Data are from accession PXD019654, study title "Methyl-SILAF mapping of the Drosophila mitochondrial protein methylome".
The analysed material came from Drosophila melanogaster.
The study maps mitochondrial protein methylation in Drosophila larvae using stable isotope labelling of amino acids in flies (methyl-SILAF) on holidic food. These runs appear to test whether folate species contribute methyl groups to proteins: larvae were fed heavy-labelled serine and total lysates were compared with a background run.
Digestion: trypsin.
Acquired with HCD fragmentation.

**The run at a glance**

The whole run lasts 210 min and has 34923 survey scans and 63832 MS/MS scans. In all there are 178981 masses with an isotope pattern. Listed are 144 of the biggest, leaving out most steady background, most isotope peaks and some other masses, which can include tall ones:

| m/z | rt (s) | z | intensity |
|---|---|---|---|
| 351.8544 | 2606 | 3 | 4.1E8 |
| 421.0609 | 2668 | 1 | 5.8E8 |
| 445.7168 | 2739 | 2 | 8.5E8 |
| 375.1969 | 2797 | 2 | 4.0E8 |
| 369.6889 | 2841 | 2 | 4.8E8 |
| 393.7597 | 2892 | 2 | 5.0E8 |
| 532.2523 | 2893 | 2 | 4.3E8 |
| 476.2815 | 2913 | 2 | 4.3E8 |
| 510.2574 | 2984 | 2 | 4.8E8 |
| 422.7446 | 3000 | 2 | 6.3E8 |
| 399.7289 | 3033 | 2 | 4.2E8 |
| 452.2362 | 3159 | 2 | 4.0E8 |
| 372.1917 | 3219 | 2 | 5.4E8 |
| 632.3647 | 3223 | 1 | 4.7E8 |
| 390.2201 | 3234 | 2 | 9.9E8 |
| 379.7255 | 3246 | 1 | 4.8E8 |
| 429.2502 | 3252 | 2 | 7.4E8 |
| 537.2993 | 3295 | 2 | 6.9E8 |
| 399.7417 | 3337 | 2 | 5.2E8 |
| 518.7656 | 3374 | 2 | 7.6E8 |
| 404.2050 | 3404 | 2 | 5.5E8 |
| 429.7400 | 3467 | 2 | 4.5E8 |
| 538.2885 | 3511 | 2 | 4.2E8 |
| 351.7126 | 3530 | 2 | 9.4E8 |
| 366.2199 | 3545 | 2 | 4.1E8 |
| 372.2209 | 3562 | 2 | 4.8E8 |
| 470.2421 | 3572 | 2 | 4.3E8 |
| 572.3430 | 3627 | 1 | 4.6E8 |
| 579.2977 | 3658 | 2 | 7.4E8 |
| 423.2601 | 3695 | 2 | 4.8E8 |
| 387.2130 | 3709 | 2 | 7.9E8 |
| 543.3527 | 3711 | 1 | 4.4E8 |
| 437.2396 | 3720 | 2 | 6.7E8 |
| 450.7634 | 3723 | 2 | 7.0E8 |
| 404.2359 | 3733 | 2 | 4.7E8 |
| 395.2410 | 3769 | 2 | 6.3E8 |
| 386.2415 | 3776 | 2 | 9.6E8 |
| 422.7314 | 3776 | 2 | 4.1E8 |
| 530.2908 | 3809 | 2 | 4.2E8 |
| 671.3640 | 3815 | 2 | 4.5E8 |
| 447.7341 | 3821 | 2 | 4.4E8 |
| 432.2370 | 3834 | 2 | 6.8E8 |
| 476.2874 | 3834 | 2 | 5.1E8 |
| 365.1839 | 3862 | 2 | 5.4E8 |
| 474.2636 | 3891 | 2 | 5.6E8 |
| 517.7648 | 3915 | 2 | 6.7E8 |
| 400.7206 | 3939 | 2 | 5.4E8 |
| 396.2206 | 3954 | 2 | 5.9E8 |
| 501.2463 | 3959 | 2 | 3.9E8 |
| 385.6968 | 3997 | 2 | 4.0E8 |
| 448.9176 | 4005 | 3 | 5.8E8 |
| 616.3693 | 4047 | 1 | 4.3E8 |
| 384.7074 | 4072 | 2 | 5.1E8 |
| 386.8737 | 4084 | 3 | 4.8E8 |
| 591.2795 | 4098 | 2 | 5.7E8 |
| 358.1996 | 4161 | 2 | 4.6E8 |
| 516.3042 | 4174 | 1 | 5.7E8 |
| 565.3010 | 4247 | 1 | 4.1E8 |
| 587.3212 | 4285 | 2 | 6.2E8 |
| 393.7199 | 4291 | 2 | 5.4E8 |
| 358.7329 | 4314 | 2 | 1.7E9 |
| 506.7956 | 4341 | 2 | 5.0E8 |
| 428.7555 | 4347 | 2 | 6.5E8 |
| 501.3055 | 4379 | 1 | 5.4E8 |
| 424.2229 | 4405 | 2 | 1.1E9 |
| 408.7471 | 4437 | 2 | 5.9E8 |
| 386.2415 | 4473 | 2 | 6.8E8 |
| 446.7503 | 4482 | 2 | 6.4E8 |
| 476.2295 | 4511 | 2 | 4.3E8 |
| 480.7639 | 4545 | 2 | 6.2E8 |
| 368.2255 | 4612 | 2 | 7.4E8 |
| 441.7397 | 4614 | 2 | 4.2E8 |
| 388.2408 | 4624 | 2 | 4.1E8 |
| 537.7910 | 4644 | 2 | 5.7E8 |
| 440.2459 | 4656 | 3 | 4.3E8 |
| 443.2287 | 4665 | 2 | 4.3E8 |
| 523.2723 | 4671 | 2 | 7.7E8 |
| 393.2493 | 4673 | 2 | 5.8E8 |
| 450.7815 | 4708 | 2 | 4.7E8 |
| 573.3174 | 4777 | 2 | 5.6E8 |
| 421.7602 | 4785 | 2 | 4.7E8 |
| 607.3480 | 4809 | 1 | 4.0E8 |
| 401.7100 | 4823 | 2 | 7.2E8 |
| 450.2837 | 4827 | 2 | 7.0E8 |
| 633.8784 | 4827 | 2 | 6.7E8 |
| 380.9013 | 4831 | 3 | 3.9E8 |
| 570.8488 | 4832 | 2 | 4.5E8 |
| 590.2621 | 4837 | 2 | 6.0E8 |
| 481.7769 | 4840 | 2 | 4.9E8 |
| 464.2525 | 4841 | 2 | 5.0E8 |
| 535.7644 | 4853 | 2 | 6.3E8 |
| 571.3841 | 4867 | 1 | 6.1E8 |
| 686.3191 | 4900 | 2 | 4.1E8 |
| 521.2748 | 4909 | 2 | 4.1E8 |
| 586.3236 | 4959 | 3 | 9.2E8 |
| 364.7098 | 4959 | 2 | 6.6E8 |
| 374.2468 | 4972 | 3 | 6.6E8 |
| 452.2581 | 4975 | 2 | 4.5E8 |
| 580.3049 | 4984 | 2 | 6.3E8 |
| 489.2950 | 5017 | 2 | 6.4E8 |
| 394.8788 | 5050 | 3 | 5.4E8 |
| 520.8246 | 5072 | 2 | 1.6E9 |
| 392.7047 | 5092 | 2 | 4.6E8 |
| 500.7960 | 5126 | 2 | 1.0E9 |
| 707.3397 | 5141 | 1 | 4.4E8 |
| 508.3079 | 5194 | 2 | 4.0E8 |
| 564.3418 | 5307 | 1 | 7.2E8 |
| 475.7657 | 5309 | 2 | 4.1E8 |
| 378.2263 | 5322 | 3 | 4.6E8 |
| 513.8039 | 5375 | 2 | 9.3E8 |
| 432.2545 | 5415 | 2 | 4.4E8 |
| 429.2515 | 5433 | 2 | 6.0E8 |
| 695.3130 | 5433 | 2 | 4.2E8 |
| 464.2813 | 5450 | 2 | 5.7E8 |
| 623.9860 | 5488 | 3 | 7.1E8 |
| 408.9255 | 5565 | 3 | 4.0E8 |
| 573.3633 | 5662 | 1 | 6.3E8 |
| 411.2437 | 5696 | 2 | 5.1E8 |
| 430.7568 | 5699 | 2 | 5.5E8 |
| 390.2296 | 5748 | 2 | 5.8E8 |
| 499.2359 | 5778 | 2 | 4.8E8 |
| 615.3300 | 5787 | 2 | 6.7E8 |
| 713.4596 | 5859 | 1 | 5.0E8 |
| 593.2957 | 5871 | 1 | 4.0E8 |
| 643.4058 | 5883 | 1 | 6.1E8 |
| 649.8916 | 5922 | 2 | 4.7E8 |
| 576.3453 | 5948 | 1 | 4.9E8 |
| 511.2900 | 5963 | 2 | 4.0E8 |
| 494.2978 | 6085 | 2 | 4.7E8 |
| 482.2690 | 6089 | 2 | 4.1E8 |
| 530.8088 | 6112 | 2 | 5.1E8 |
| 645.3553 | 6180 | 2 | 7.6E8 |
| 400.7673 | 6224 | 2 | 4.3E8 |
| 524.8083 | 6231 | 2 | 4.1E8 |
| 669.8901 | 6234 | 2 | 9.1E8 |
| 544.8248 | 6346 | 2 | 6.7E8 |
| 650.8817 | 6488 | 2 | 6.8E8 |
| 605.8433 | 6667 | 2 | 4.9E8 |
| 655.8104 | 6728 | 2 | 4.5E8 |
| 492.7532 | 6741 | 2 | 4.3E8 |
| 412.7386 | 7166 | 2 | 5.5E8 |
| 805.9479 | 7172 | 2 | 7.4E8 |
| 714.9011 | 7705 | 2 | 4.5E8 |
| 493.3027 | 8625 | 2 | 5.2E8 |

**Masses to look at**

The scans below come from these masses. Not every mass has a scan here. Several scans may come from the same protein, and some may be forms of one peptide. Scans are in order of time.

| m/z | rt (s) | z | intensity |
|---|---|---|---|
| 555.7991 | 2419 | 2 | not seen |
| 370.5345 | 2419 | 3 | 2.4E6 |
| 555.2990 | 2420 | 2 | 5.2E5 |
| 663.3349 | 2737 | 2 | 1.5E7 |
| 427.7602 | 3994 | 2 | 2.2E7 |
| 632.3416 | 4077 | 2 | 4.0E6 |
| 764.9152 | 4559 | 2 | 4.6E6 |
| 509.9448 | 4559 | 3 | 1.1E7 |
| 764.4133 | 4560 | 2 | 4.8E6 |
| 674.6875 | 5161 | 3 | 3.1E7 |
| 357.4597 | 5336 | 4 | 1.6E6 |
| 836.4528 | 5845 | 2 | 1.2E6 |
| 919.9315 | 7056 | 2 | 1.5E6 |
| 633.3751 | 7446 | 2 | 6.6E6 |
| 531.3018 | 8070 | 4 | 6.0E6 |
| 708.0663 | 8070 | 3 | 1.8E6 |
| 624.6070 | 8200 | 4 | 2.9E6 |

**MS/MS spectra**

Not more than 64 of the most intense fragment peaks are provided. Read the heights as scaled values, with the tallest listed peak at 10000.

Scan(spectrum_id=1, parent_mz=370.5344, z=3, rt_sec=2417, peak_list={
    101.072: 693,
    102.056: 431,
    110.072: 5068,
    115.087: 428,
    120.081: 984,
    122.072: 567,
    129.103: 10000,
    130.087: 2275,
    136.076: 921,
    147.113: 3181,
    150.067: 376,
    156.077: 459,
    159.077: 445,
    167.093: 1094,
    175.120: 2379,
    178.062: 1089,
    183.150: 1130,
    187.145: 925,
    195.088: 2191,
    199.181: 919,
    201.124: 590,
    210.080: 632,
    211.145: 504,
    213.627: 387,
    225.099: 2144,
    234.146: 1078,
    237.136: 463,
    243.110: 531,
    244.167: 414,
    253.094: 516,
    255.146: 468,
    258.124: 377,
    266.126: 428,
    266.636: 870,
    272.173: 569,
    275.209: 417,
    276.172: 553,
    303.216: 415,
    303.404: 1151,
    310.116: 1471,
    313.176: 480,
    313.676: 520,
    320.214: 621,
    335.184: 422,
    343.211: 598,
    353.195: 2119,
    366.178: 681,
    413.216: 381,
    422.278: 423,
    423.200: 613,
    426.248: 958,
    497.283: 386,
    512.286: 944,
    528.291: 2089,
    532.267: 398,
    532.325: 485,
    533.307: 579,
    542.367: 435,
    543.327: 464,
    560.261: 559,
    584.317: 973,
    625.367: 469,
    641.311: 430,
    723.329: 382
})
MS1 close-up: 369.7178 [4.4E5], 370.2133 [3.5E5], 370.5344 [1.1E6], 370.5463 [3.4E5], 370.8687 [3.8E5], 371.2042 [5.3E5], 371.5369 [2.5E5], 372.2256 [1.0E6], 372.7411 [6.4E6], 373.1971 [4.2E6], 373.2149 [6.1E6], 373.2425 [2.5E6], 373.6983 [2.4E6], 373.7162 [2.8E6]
Ranking:
* GHDLHQFKK, firm
Protein: Small ribosomal subunit protein uS5m (mRpS5, Q8SYP9)
Fragment matches: 101.07 [immonium Q], 110.07 [immonium H], 120.08 [immonium F], 129.10 [y1-18], 130.09 [y1-17], 147.11 [y1], 167.09 [a2], 195.09 [b2], 275.21 [y2], 310.12 [b3], 366.18 [internal-HDL], 422.28 [y3], 423.20 [b4], 532.27 [a5], 532.33 [y4-18], 533.31 [y4-17], 560.26 [b5]

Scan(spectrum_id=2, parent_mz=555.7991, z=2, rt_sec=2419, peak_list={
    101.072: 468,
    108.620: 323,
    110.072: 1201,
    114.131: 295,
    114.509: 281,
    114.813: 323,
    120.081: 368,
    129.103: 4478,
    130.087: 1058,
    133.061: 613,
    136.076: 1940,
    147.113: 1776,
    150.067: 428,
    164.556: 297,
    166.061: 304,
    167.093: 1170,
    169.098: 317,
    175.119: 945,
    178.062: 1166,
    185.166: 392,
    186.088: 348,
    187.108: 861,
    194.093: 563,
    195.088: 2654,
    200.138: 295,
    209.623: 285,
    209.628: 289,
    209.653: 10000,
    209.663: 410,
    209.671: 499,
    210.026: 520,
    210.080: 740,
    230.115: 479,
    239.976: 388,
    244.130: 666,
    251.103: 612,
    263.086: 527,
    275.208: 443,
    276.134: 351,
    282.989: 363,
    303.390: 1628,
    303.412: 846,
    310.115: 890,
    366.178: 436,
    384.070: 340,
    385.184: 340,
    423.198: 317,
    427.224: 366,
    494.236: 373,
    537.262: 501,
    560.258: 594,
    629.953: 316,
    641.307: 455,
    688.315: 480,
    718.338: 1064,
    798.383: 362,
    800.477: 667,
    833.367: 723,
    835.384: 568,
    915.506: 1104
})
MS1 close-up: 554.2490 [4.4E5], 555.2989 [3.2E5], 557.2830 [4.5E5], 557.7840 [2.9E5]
Ranking:
* GHDLHQFKK picked at isotope +1, firm
Protein: Small ribosomal subunit protein uS5m (mRpS5, Q8SYP9)
Fragment matches: 101.07 [immonium Q], 110.07 [immonium H], 120.08 [immonium F], 129.10 [y1-18], 130.09 [y1-17], 147.11 [y1], 167.09 [a2], 195.09 [b2], 275.21 [y2], 310.12 [b3], 366.18 [internal-HDL], 423.20 [b4], 494.24 [internal-DLHQ], 560.26 [b5], 688.32 [b6], 800.48 [y6], 835.38 [b7], 915.51 [y7]

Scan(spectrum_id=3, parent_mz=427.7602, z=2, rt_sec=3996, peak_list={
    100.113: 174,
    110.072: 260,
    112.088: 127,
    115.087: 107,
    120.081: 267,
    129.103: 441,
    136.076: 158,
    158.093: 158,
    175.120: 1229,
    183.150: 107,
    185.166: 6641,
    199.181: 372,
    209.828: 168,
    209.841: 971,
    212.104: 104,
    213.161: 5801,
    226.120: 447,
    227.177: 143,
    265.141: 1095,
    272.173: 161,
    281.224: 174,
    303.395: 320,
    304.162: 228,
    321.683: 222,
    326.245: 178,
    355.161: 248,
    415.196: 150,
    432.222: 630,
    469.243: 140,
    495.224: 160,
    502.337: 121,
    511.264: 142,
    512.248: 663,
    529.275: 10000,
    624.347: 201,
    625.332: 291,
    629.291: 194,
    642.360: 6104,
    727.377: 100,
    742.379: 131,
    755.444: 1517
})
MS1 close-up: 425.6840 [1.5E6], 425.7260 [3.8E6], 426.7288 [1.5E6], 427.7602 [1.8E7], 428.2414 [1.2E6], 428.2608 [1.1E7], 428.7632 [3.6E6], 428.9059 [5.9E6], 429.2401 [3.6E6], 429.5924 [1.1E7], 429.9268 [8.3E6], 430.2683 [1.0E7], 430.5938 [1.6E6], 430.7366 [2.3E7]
Ranking:
* VLLPQER, firm
Protein: SD11922p (Spn55B, Q7JV69)
Fragment matches: 112.09 [immonium R-17], 158.09 [y1-17], 175.12 [y1], 185.17 [a2], 199.18 [internal-LL-28], 213.16 [b2], 226.12 [internal-PQ], 227.18 [internal-LL], 265.14 [y4(2+)], 304.16 [y2], 321.68 [y5(2+)], 326.25 [b3], 355.16 [internal-PQE], 415.20 [y3-17], 432.22 [y3], 511.26 [y4-18], 512.25 [y4-17], 529.28 [y4], 624.35 [y5-18], 625.33 [y5-17], 642.36 [y5], 755.44 [y6]

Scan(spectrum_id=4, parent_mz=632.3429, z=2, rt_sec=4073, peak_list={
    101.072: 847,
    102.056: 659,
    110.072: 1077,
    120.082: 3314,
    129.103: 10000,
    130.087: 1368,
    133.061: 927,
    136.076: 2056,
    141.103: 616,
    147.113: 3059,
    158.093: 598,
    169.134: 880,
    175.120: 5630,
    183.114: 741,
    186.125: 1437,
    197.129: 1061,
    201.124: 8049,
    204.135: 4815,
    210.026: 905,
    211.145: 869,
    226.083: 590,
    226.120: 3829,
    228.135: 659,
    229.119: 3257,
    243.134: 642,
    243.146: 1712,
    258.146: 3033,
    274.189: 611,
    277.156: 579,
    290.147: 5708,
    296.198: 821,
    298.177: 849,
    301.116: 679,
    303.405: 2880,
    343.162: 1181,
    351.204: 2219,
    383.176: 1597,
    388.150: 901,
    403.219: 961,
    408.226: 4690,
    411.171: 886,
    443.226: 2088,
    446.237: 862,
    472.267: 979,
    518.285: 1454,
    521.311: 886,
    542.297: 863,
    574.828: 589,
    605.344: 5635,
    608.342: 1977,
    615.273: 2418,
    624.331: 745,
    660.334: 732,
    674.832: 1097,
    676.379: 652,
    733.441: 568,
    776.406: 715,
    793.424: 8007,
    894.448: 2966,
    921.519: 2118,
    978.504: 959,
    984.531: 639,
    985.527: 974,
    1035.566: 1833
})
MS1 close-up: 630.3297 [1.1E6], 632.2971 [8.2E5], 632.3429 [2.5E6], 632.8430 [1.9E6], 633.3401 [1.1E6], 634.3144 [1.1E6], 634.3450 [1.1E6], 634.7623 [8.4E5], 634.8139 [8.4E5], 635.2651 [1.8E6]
Ranking:
* DLNKGQSIGFGK, firm
Protein: Small ribosomal subunit protein uS5m (mRpS5, Q8SYP9)
Fragment matches: 101.07 [immonium Q], 120.08 [immonium F], 129.10 [y1-18], 130.09 [y1-17], 147.11 [y1], 186.13 [y2-18], 201.12 [a2], 204.14 [y2], 229.12 [b2], 258.15 [internal-SIG], 343.16 [b3], 351.20 [y3], 408.23 [y4], 518.29 [y10(2+)], 521.31 [y5], 574.83 [y11(2+)], 608.34 [y6], 793.42 [y8], 921.52 [y9], 1035.57 [y10]

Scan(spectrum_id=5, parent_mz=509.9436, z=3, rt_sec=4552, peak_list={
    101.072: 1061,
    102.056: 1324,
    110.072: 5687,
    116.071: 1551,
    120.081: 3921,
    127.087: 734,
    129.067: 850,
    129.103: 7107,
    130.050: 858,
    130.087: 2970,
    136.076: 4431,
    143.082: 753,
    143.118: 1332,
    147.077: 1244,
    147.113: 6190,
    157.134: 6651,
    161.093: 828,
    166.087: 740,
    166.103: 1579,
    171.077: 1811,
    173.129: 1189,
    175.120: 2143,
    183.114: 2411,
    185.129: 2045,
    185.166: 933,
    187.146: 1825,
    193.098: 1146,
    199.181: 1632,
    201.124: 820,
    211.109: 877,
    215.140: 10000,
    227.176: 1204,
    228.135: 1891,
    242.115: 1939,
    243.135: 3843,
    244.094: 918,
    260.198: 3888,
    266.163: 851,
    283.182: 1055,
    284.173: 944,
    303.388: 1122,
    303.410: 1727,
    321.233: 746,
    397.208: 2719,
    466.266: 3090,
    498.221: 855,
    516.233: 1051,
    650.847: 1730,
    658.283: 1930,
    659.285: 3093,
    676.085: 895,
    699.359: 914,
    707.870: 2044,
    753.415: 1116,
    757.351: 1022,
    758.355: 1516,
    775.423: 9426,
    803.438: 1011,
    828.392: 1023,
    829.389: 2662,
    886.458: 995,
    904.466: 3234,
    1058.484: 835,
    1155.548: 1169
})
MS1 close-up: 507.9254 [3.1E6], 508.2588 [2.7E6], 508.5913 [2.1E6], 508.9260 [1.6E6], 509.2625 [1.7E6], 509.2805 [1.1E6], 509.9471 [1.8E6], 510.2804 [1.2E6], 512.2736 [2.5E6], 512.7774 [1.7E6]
Ranking:
* LNENLDRENGILK, good
Protein: Small ribosomal subunit protein uS5m (mRpS5, Q8SYP9)
Fragment matches: 102.06 [immonium E], 129.10 [y1-18], 130.09 [y1-17], 147.11 [y1], 187.15 [y3(2+)], 211.11 [b2-17], 228.14 [b2], 260.20 [y2], 650.85 [y11(2+)], 699.36 [y12-17(2+)], 707.87 [y12(2+)], 1155.55 [b10]

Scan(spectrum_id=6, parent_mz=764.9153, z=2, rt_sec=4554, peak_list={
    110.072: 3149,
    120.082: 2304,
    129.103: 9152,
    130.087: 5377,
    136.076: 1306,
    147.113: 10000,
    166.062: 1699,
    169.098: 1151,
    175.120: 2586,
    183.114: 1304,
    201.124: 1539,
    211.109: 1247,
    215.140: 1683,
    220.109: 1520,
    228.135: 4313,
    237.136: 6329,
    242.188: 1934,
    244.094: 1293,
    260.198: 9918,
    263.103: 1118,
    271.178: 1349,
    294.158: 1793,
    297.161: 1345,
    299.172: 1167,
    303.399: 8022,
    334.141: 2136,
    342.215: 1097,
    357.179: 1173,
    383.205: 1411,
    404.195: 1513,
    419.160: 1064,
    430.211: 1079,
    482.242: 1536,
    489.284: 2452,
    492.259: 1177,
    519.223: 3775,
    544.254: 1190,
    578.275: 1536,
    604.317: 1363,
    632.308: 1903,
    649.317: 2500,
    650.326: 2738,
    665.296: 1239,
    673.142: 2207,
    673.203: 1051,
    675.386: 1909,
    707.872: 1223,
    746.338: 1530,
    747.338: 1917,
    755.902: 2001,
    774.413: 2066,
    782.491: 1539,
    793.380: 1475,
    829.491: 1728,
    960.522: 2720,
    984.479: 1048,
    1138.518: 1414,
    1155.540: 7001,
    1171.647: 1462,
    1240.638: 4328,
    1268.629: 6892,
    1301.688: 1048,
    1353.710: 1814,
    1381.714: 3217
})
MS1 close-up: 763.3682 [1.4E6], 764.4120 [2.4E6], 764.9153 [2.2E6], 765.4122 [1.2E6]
Ranking:
* LNENLDRENGILK picked at isotope +1, firm
Protein: Small ribosomal subunit protein uS5m (mRpS5, Q8SYP9)
Fragment matches: 129.10 [y1-18], 130.09 [y1-17], 147.11 [y1], 211.11 [b2-17], 228.14 [b2], 242.19 [y2-18], 260.20 [y2], 357.18 [b3], 578.28 [b10(2+)], 707.87 [y12(2+)], 755.90 [precursor-17(2+)], 829.49 [y7], 984.48 [b8], 1138.52 [b10-17], 1155.54 [b10], 1171.65 [y10], 1240.64 [a11], 1268.63 [b11], 1353.71 [a12], 1381.71 [b12]

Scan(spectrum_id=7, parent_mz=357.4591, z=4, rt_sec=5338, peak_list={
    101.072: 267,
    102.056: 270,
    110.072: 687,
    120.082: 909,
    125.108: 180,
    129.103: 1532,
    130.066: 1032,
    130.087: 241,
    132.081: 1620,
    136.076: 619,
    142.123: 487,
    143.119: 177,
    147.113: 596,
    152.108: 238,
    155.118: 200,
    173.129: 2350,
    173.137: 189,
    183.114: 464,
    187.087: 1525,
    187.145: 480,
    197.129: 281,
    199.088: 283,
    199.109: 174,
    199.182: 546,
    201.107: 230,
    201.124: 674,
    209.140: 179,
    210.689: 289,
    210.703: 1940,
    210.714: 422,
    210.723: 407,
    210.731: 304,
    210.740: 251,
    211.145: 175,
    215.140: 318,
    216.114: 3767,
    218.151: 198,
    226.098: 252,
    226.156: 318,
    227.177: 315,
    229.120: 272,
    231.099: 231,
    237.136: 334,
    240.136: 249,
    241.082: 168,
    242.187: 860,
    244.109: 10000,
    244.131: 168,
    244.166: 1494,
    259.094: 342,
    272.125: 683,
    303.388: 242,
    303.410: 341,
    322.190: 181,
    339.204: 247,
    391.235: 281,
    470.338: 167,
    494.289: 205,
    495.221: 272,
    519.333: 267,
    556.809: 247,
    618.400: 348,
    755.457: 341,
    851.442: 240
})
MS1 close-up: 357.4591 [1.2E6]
Ranking:
* LTVEEVHVKFPK picked at isotope +1, good
Protein: SD11922p (Spn55B, Q7JV69)
Fragment matches: 102.06 [immonium E], 110.07 [immonium H], 120.08 [immonium F], 129.10 [y1-18], 130.09 [y1-17], 147.11 [y1], 187.15 [a2], 197.13 [b2-18], 215.14 [b2], 226.16 [y2-18], 244.17 [y2], 391.24 [y3], 519.33 [y4], 556.81 [y9(2+)], 618.40 [y5], 755.46 [y6]

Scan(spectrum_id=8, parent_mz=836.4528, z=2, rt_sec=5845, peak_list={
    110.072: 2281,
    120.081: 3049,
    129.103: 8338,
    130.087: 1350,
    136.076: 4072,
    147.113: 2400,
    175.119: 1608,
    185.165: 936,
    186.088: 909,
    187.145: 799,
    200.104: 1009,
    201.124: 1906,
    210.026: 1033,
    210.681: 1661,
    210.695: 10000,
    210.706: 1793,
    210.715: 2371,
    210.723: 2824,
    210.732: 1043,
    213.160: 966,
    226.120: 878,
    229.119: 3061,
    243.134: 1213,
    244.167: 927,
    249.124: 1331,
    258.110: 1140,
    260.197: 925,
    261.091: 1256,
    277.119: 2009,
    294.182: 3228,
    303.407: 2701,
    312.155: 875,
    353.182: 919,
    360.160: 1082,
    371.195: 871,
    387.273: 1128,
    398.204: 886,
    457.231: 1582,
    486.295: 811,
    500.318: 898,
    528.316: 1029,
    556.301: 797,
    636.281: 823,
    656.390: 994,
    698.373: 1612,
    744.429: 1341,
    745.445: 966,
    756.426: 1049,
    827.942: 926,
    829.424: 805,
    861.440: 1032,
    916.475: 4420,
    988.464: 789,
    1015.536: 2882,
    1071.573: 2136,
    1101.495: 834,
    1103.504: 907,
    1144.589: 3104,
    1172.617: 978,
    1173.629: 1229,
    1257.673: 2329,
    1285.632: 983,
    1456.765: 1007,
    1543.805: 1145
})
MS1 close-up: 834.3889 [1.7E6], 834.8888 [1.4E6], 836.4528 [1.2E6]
Ranking:
* KSAQLEVGDEIDVIR, firm
Protein: MIP05919p (Dmel\CG4884, Q9VAX9)
Fragment matches: 175.12 [y1], 353.18 [internal-QLE-18], 371.20 [internal-QLE], 387.27 [y3], 398.20 [b4-17], 457.23 [internal-EIDV], 500.32 [a5], 528.32 [b5], 744.43 [y6], 756.43 [b7], 827.94 [precursor-17(2+)], 916.48 [y8], 1015.54 [y9], 1144.59 [y10], 1257.67 [y11], 1285.63 [b12], 1456.77 [y13], 1543.81 [y14]

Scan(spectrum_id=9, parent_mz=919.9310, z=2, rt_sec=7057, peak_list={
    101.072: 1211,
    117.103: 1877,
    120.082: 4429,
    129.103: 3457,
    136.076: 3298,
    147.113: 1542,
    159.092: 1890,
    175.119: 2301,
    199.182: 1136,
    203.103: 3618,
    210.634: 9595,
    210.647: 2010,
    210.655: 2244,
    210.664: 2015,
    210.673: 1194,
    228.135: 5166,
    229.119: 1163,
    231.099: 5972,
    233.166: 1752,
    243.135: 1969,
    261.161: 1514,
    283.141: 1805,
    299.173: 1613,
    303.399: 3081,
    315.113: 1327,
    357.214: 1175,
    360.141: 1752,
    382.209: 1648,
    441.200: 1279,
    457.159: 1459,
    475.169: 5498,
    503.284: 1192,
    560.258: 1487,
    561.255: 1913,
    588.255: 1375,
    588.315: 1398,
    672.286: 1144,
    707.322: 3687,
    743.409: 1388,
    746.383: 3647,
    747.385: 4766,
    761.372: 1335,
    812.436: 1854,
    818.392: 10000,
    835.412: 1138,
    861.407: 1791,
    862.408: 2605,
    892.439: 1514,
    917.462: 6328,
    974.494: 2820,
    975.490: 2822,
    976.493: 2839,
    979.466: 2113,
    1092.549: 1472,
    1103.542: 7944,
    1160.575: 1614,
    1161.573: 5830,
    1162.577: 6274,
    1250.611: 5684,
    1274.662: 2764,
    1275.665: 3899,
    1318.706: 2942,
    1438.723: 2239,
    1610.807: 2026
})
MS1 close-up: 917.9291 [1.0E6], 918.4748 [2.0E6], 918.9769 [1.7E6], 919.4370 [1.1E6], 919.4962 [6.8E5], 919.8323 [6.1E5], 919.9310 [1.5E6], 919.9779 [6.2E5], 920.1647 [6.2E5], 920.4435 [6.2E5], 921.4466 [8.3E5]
Ranking:
* TEEDIFWVGEEEQVK picked at isotope +1, firm
Protein: SD11922p (Spn55B, Q7JV69)
Fragment matches: 101.07 [immonium Q], 120.08 [immonium F], 129.10 [y1-18], 147.11 [y1], 159.09 [immonium W], 203.10 [a2], 231.10 [b2], 357.21 [y3-17], 360.14 [b3], 457.16 [b4-18], 475.17 [b4], 503.28 [y4], 560.26 [a5], 588.26 [b5], 761.37 [y6], 818.39 [y7], 917.46 [y8], 1103.54 [y9], 1250.61 [y10]

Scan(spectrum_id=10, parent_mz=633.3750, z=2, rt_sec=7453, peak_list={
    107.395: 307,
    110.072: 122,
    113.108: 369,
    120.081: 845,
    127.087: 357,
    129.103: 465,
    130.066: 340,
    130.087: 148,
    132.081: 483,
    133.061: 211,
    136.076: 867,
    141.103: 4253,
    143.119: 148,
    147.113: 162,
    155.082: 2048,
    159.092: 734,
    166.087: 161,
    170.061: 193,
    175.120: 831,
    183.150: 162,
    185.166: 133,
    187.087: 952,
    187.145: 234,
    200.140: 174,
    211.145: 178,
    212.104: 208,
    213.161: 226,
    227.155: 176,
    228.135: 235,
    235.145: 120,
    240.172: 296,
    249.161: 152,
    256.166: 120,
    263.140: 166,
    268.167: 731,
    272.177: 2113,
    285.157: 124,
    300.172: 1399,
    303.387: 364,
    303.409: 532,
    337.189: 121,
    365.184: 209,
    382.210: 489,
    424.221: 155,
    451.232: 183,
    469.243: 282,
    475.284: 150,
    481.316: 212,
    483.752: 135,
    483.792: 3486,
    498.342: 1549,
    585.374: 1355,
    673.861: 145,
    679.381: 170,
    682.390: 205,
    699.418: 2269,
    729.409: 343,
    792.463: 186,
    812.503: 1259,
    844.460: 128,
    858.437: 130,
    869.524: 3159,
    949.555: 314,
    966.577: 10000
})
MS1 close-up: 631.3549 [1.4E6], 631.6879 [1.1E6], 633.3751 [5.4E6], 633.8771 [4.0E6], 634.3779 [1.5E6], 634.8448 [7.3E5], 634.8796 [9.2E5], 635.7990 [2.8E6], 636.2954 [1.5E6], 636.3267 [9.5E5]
Ranking:
* IWPGLNSPLIR, firm
Protein: Small ribosomal subunit protein uS5m (mRpS5, Q8SYP9)
Fragment matches: 127.09 [internal-PG-28], 155.08 [internal-PG], 159.09 [immonium W], 175.12 [y1], 183.15 [internal-PL-28], 200.14 [internal-LN-28], 211.15 [internal-PL], 228.14 [internal-LN], 268.17 [internal-PGL], 272.18 [a2], 285.16 [internal-GLN], 300.17 [b2], 382.21 [internal-PGLN], 469.24 [internal-PGLNS], 475.28 [y9-17(2+)], 481.32 [y4-17], 483.79 [y9(2+)], 498.34 [y4], 585.37 [y5], 682.39 [y6-17], 699.42 [y6], 812.50 [y7], 869.52 [y8], 949.56 [y9-17], 966.58 [y9]

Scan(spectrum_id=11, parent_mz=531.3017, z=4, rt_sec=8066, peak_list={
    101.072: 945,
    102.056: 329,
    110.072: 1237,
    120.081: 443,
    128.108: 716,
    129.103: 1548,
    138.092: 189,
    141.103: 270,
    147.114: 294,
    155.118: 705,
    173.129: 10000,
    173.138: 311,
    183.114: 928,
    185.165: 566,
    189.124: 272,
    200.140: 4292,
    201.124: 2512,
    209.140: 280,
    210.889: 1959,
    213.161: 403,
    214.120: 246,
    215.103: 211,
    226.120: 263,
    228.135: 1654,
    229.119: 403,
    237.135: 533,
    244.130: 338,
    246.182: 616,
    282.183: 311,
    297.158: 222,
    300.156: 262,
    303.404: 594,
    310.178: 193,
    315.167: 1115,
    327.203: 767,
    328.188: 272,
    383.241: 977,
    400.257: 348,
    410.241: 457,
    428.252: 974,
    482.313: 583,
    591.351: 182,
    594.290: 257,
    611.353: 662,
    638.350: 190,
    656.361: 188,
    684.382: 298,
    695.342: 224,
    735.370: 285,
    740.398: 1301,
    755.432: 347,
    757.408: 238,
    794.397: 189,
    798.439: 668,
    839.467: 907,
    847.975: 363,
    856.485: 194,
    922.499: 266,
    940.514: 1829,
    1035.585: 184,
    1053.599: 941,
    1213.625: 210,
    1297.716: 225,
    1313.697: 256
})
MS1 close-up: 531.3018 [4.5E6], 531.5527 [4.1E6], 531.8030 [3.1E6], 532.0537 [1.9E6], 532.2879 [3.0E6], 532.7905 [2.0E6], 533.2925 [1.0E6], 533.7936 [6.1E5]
Ranking:
* TVNLVDLADKLTVEEVHVK, firm
Protein: SD11922p (Spn55B, Q7JV69)
Fragment matches: 102.06 [immonium E], 110.07 [immonium H], 129.10 [y1-18], 147.11 [y1], 173.13 [a2], 183.11 [b2-18], 185.17 [internal-LV-28], 200.14 [internal-NL-28], 201.12 [b2], 209.14 [internal-VH-28], 213.16 [internal-LV], 214.12 [internal-VN], 215.10 [internal-VD], 228.14 [internal-NL], 229.12 [internal-DL], 237.14 [internal-VH], 244.13 [internal-DK], 246.18 [y2], 297.16 [b3-18], 300.16 [internal-DLA], 315.17 [b3], 327.20 [internal-VNL], 328.19 [internal-LVD], 383.24 [y3], 400.26 [a4], 410.24 [b4-18], 428.25 [b4], 482.31 [y4], 591.35 [y10(2+)], 611.35 [y5], 684.38 [y12(2+)], 740.40 [y6], 755.43 [b7], 798.44 [y14(2+)], 839.47 [y7], 847.98 [y15(2+)], 922.50 [y8-18], 940.51 [y8], 1035.59 [y9-18], 1053.60 [y9]

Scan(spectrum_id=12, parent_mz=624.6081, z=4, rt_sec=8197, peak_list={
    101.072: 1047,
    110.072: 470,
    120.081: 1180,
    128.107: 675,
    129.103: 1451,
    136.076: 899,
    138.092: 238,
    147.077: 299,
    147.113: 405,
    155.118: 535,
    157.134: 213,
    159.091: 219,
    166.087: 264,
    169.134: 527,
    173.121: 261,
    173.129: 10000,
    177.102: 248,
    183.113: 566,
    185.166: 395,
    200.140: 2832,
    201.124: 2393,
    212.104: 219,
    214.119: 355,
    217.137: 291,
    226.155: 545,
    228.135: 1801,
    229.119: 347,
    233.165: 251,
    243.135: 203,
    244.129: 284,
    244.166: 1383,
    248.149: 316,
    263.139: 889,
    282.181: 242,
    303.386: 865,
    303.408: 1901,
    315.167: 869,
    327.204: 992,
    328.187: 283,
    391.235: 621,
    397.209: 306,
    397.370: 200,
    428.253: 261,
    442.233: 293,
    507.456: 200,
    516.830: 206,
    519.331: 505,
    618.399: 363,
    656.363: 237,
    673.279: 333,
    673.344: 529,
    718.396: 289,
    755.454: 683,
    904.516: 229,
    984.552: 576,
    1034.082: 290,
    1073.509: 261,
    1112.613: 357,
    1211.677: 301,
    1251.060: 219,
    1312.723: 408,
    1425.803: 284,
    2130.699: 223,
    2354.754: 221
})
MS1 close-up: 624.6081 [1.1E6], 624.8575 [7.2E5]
Ranking:
* TVNLVDLADKLTVEEVHVKFPK picked at isotope +1, firm
Protein: SD11922p (Spn55B, Q7JV69)
Fragment matches: 110.07 [immonium H], 120.08 [immonium F], 129.10 [y1-18], 147.11 [y1], 173.13 [a2], 183.11 [b2-18], 200.14 [internal-NL-28], 201.12 [b2], 214.12 [internal-VN], 226.16 [y2-18], 228.14 [internal-NL], 229.12 [internal-DL], 244.13 [internal-DK], 244.17 [y2], 315.17 [b3], 327.20 [internal-VNL], 328.19 [internal-LVD], 391.24 [y3], 428.25 [b4], 442.23 [internal-NLVD], 519.33 [y4], 618.40 [y5], 755.45 [y6], 984.55 [y17(2+)], 1034.08 [y18(2+)], 1112.61 [y9], 1211.68 [y10], 1312.72 [y11], 1425.80 [y12]

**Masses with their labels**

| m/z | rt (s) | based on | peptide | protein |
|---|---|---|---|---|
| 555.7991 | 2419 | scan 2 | GHDLHQFKK picked at isotope +1 | mRpS5 |
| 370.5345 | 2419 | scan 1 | GHDLHQFKK | mRpS5 |
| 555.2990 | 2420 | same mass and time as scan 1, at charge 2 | GHDLHQFKK | mRpS5 |
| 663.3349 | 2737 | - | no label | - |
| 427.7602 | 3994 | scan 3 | VLLPQER | Spn55B |
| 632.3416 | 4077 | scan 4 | DLNKGQSIGFGK | mRpS5 |
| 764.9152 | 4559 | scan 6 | LNENLDRENGILK picked at isotope +1 | mRpS5 |
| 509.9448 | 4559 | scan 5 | LNENLDRENGILK | mRpS5 |
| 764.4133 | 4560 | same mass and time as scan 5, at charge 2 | LNENLDRENGILK | mRpS5 |
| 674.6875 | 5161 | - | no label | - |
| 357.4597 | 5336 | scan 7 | LTVEEVHVKFPK picked at isotope +1 | Spn55B |
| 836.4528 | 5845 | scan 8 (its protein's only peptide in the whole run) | KSAQLEVGDEIDVIR | MIP05919p (Q9VAX9) (rests on one peptide) |
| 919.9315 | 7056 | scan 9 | TEEDIFWVGEEEQVK picked at isotope +1 | Spn55B |
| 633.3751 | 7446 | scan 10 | IWPGLNSPLIR | mRpS5 |
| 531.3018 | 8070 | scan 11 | TVNLVDLADKLTVEEVHVK | Spn55B |
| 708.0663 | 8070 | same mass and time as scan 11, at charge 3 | TVNLVDLADKLTVEEVHVK | Spn55B |
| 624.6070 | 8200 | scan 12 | TVNLVDLADKLTVEEVHVKFPK picked at isotope +1 | Spn55B |

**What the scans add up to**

- Scans 1, 2, 4, 5, 6 and 10: 4 peptides of Small ribosomal subunit protein uS5m (mRpS5, Q8SYP9). These scans cover residues 80-91, 95-105, 115-127 and 380-388 of its 407 residues.
- Scans 3, 7, 9, 11 and 12: 5 peptides of SD11922p (Spn55B, Q7JV69). These scans cover residues 182-196, 232-238 and 250-271 of its 374 residues.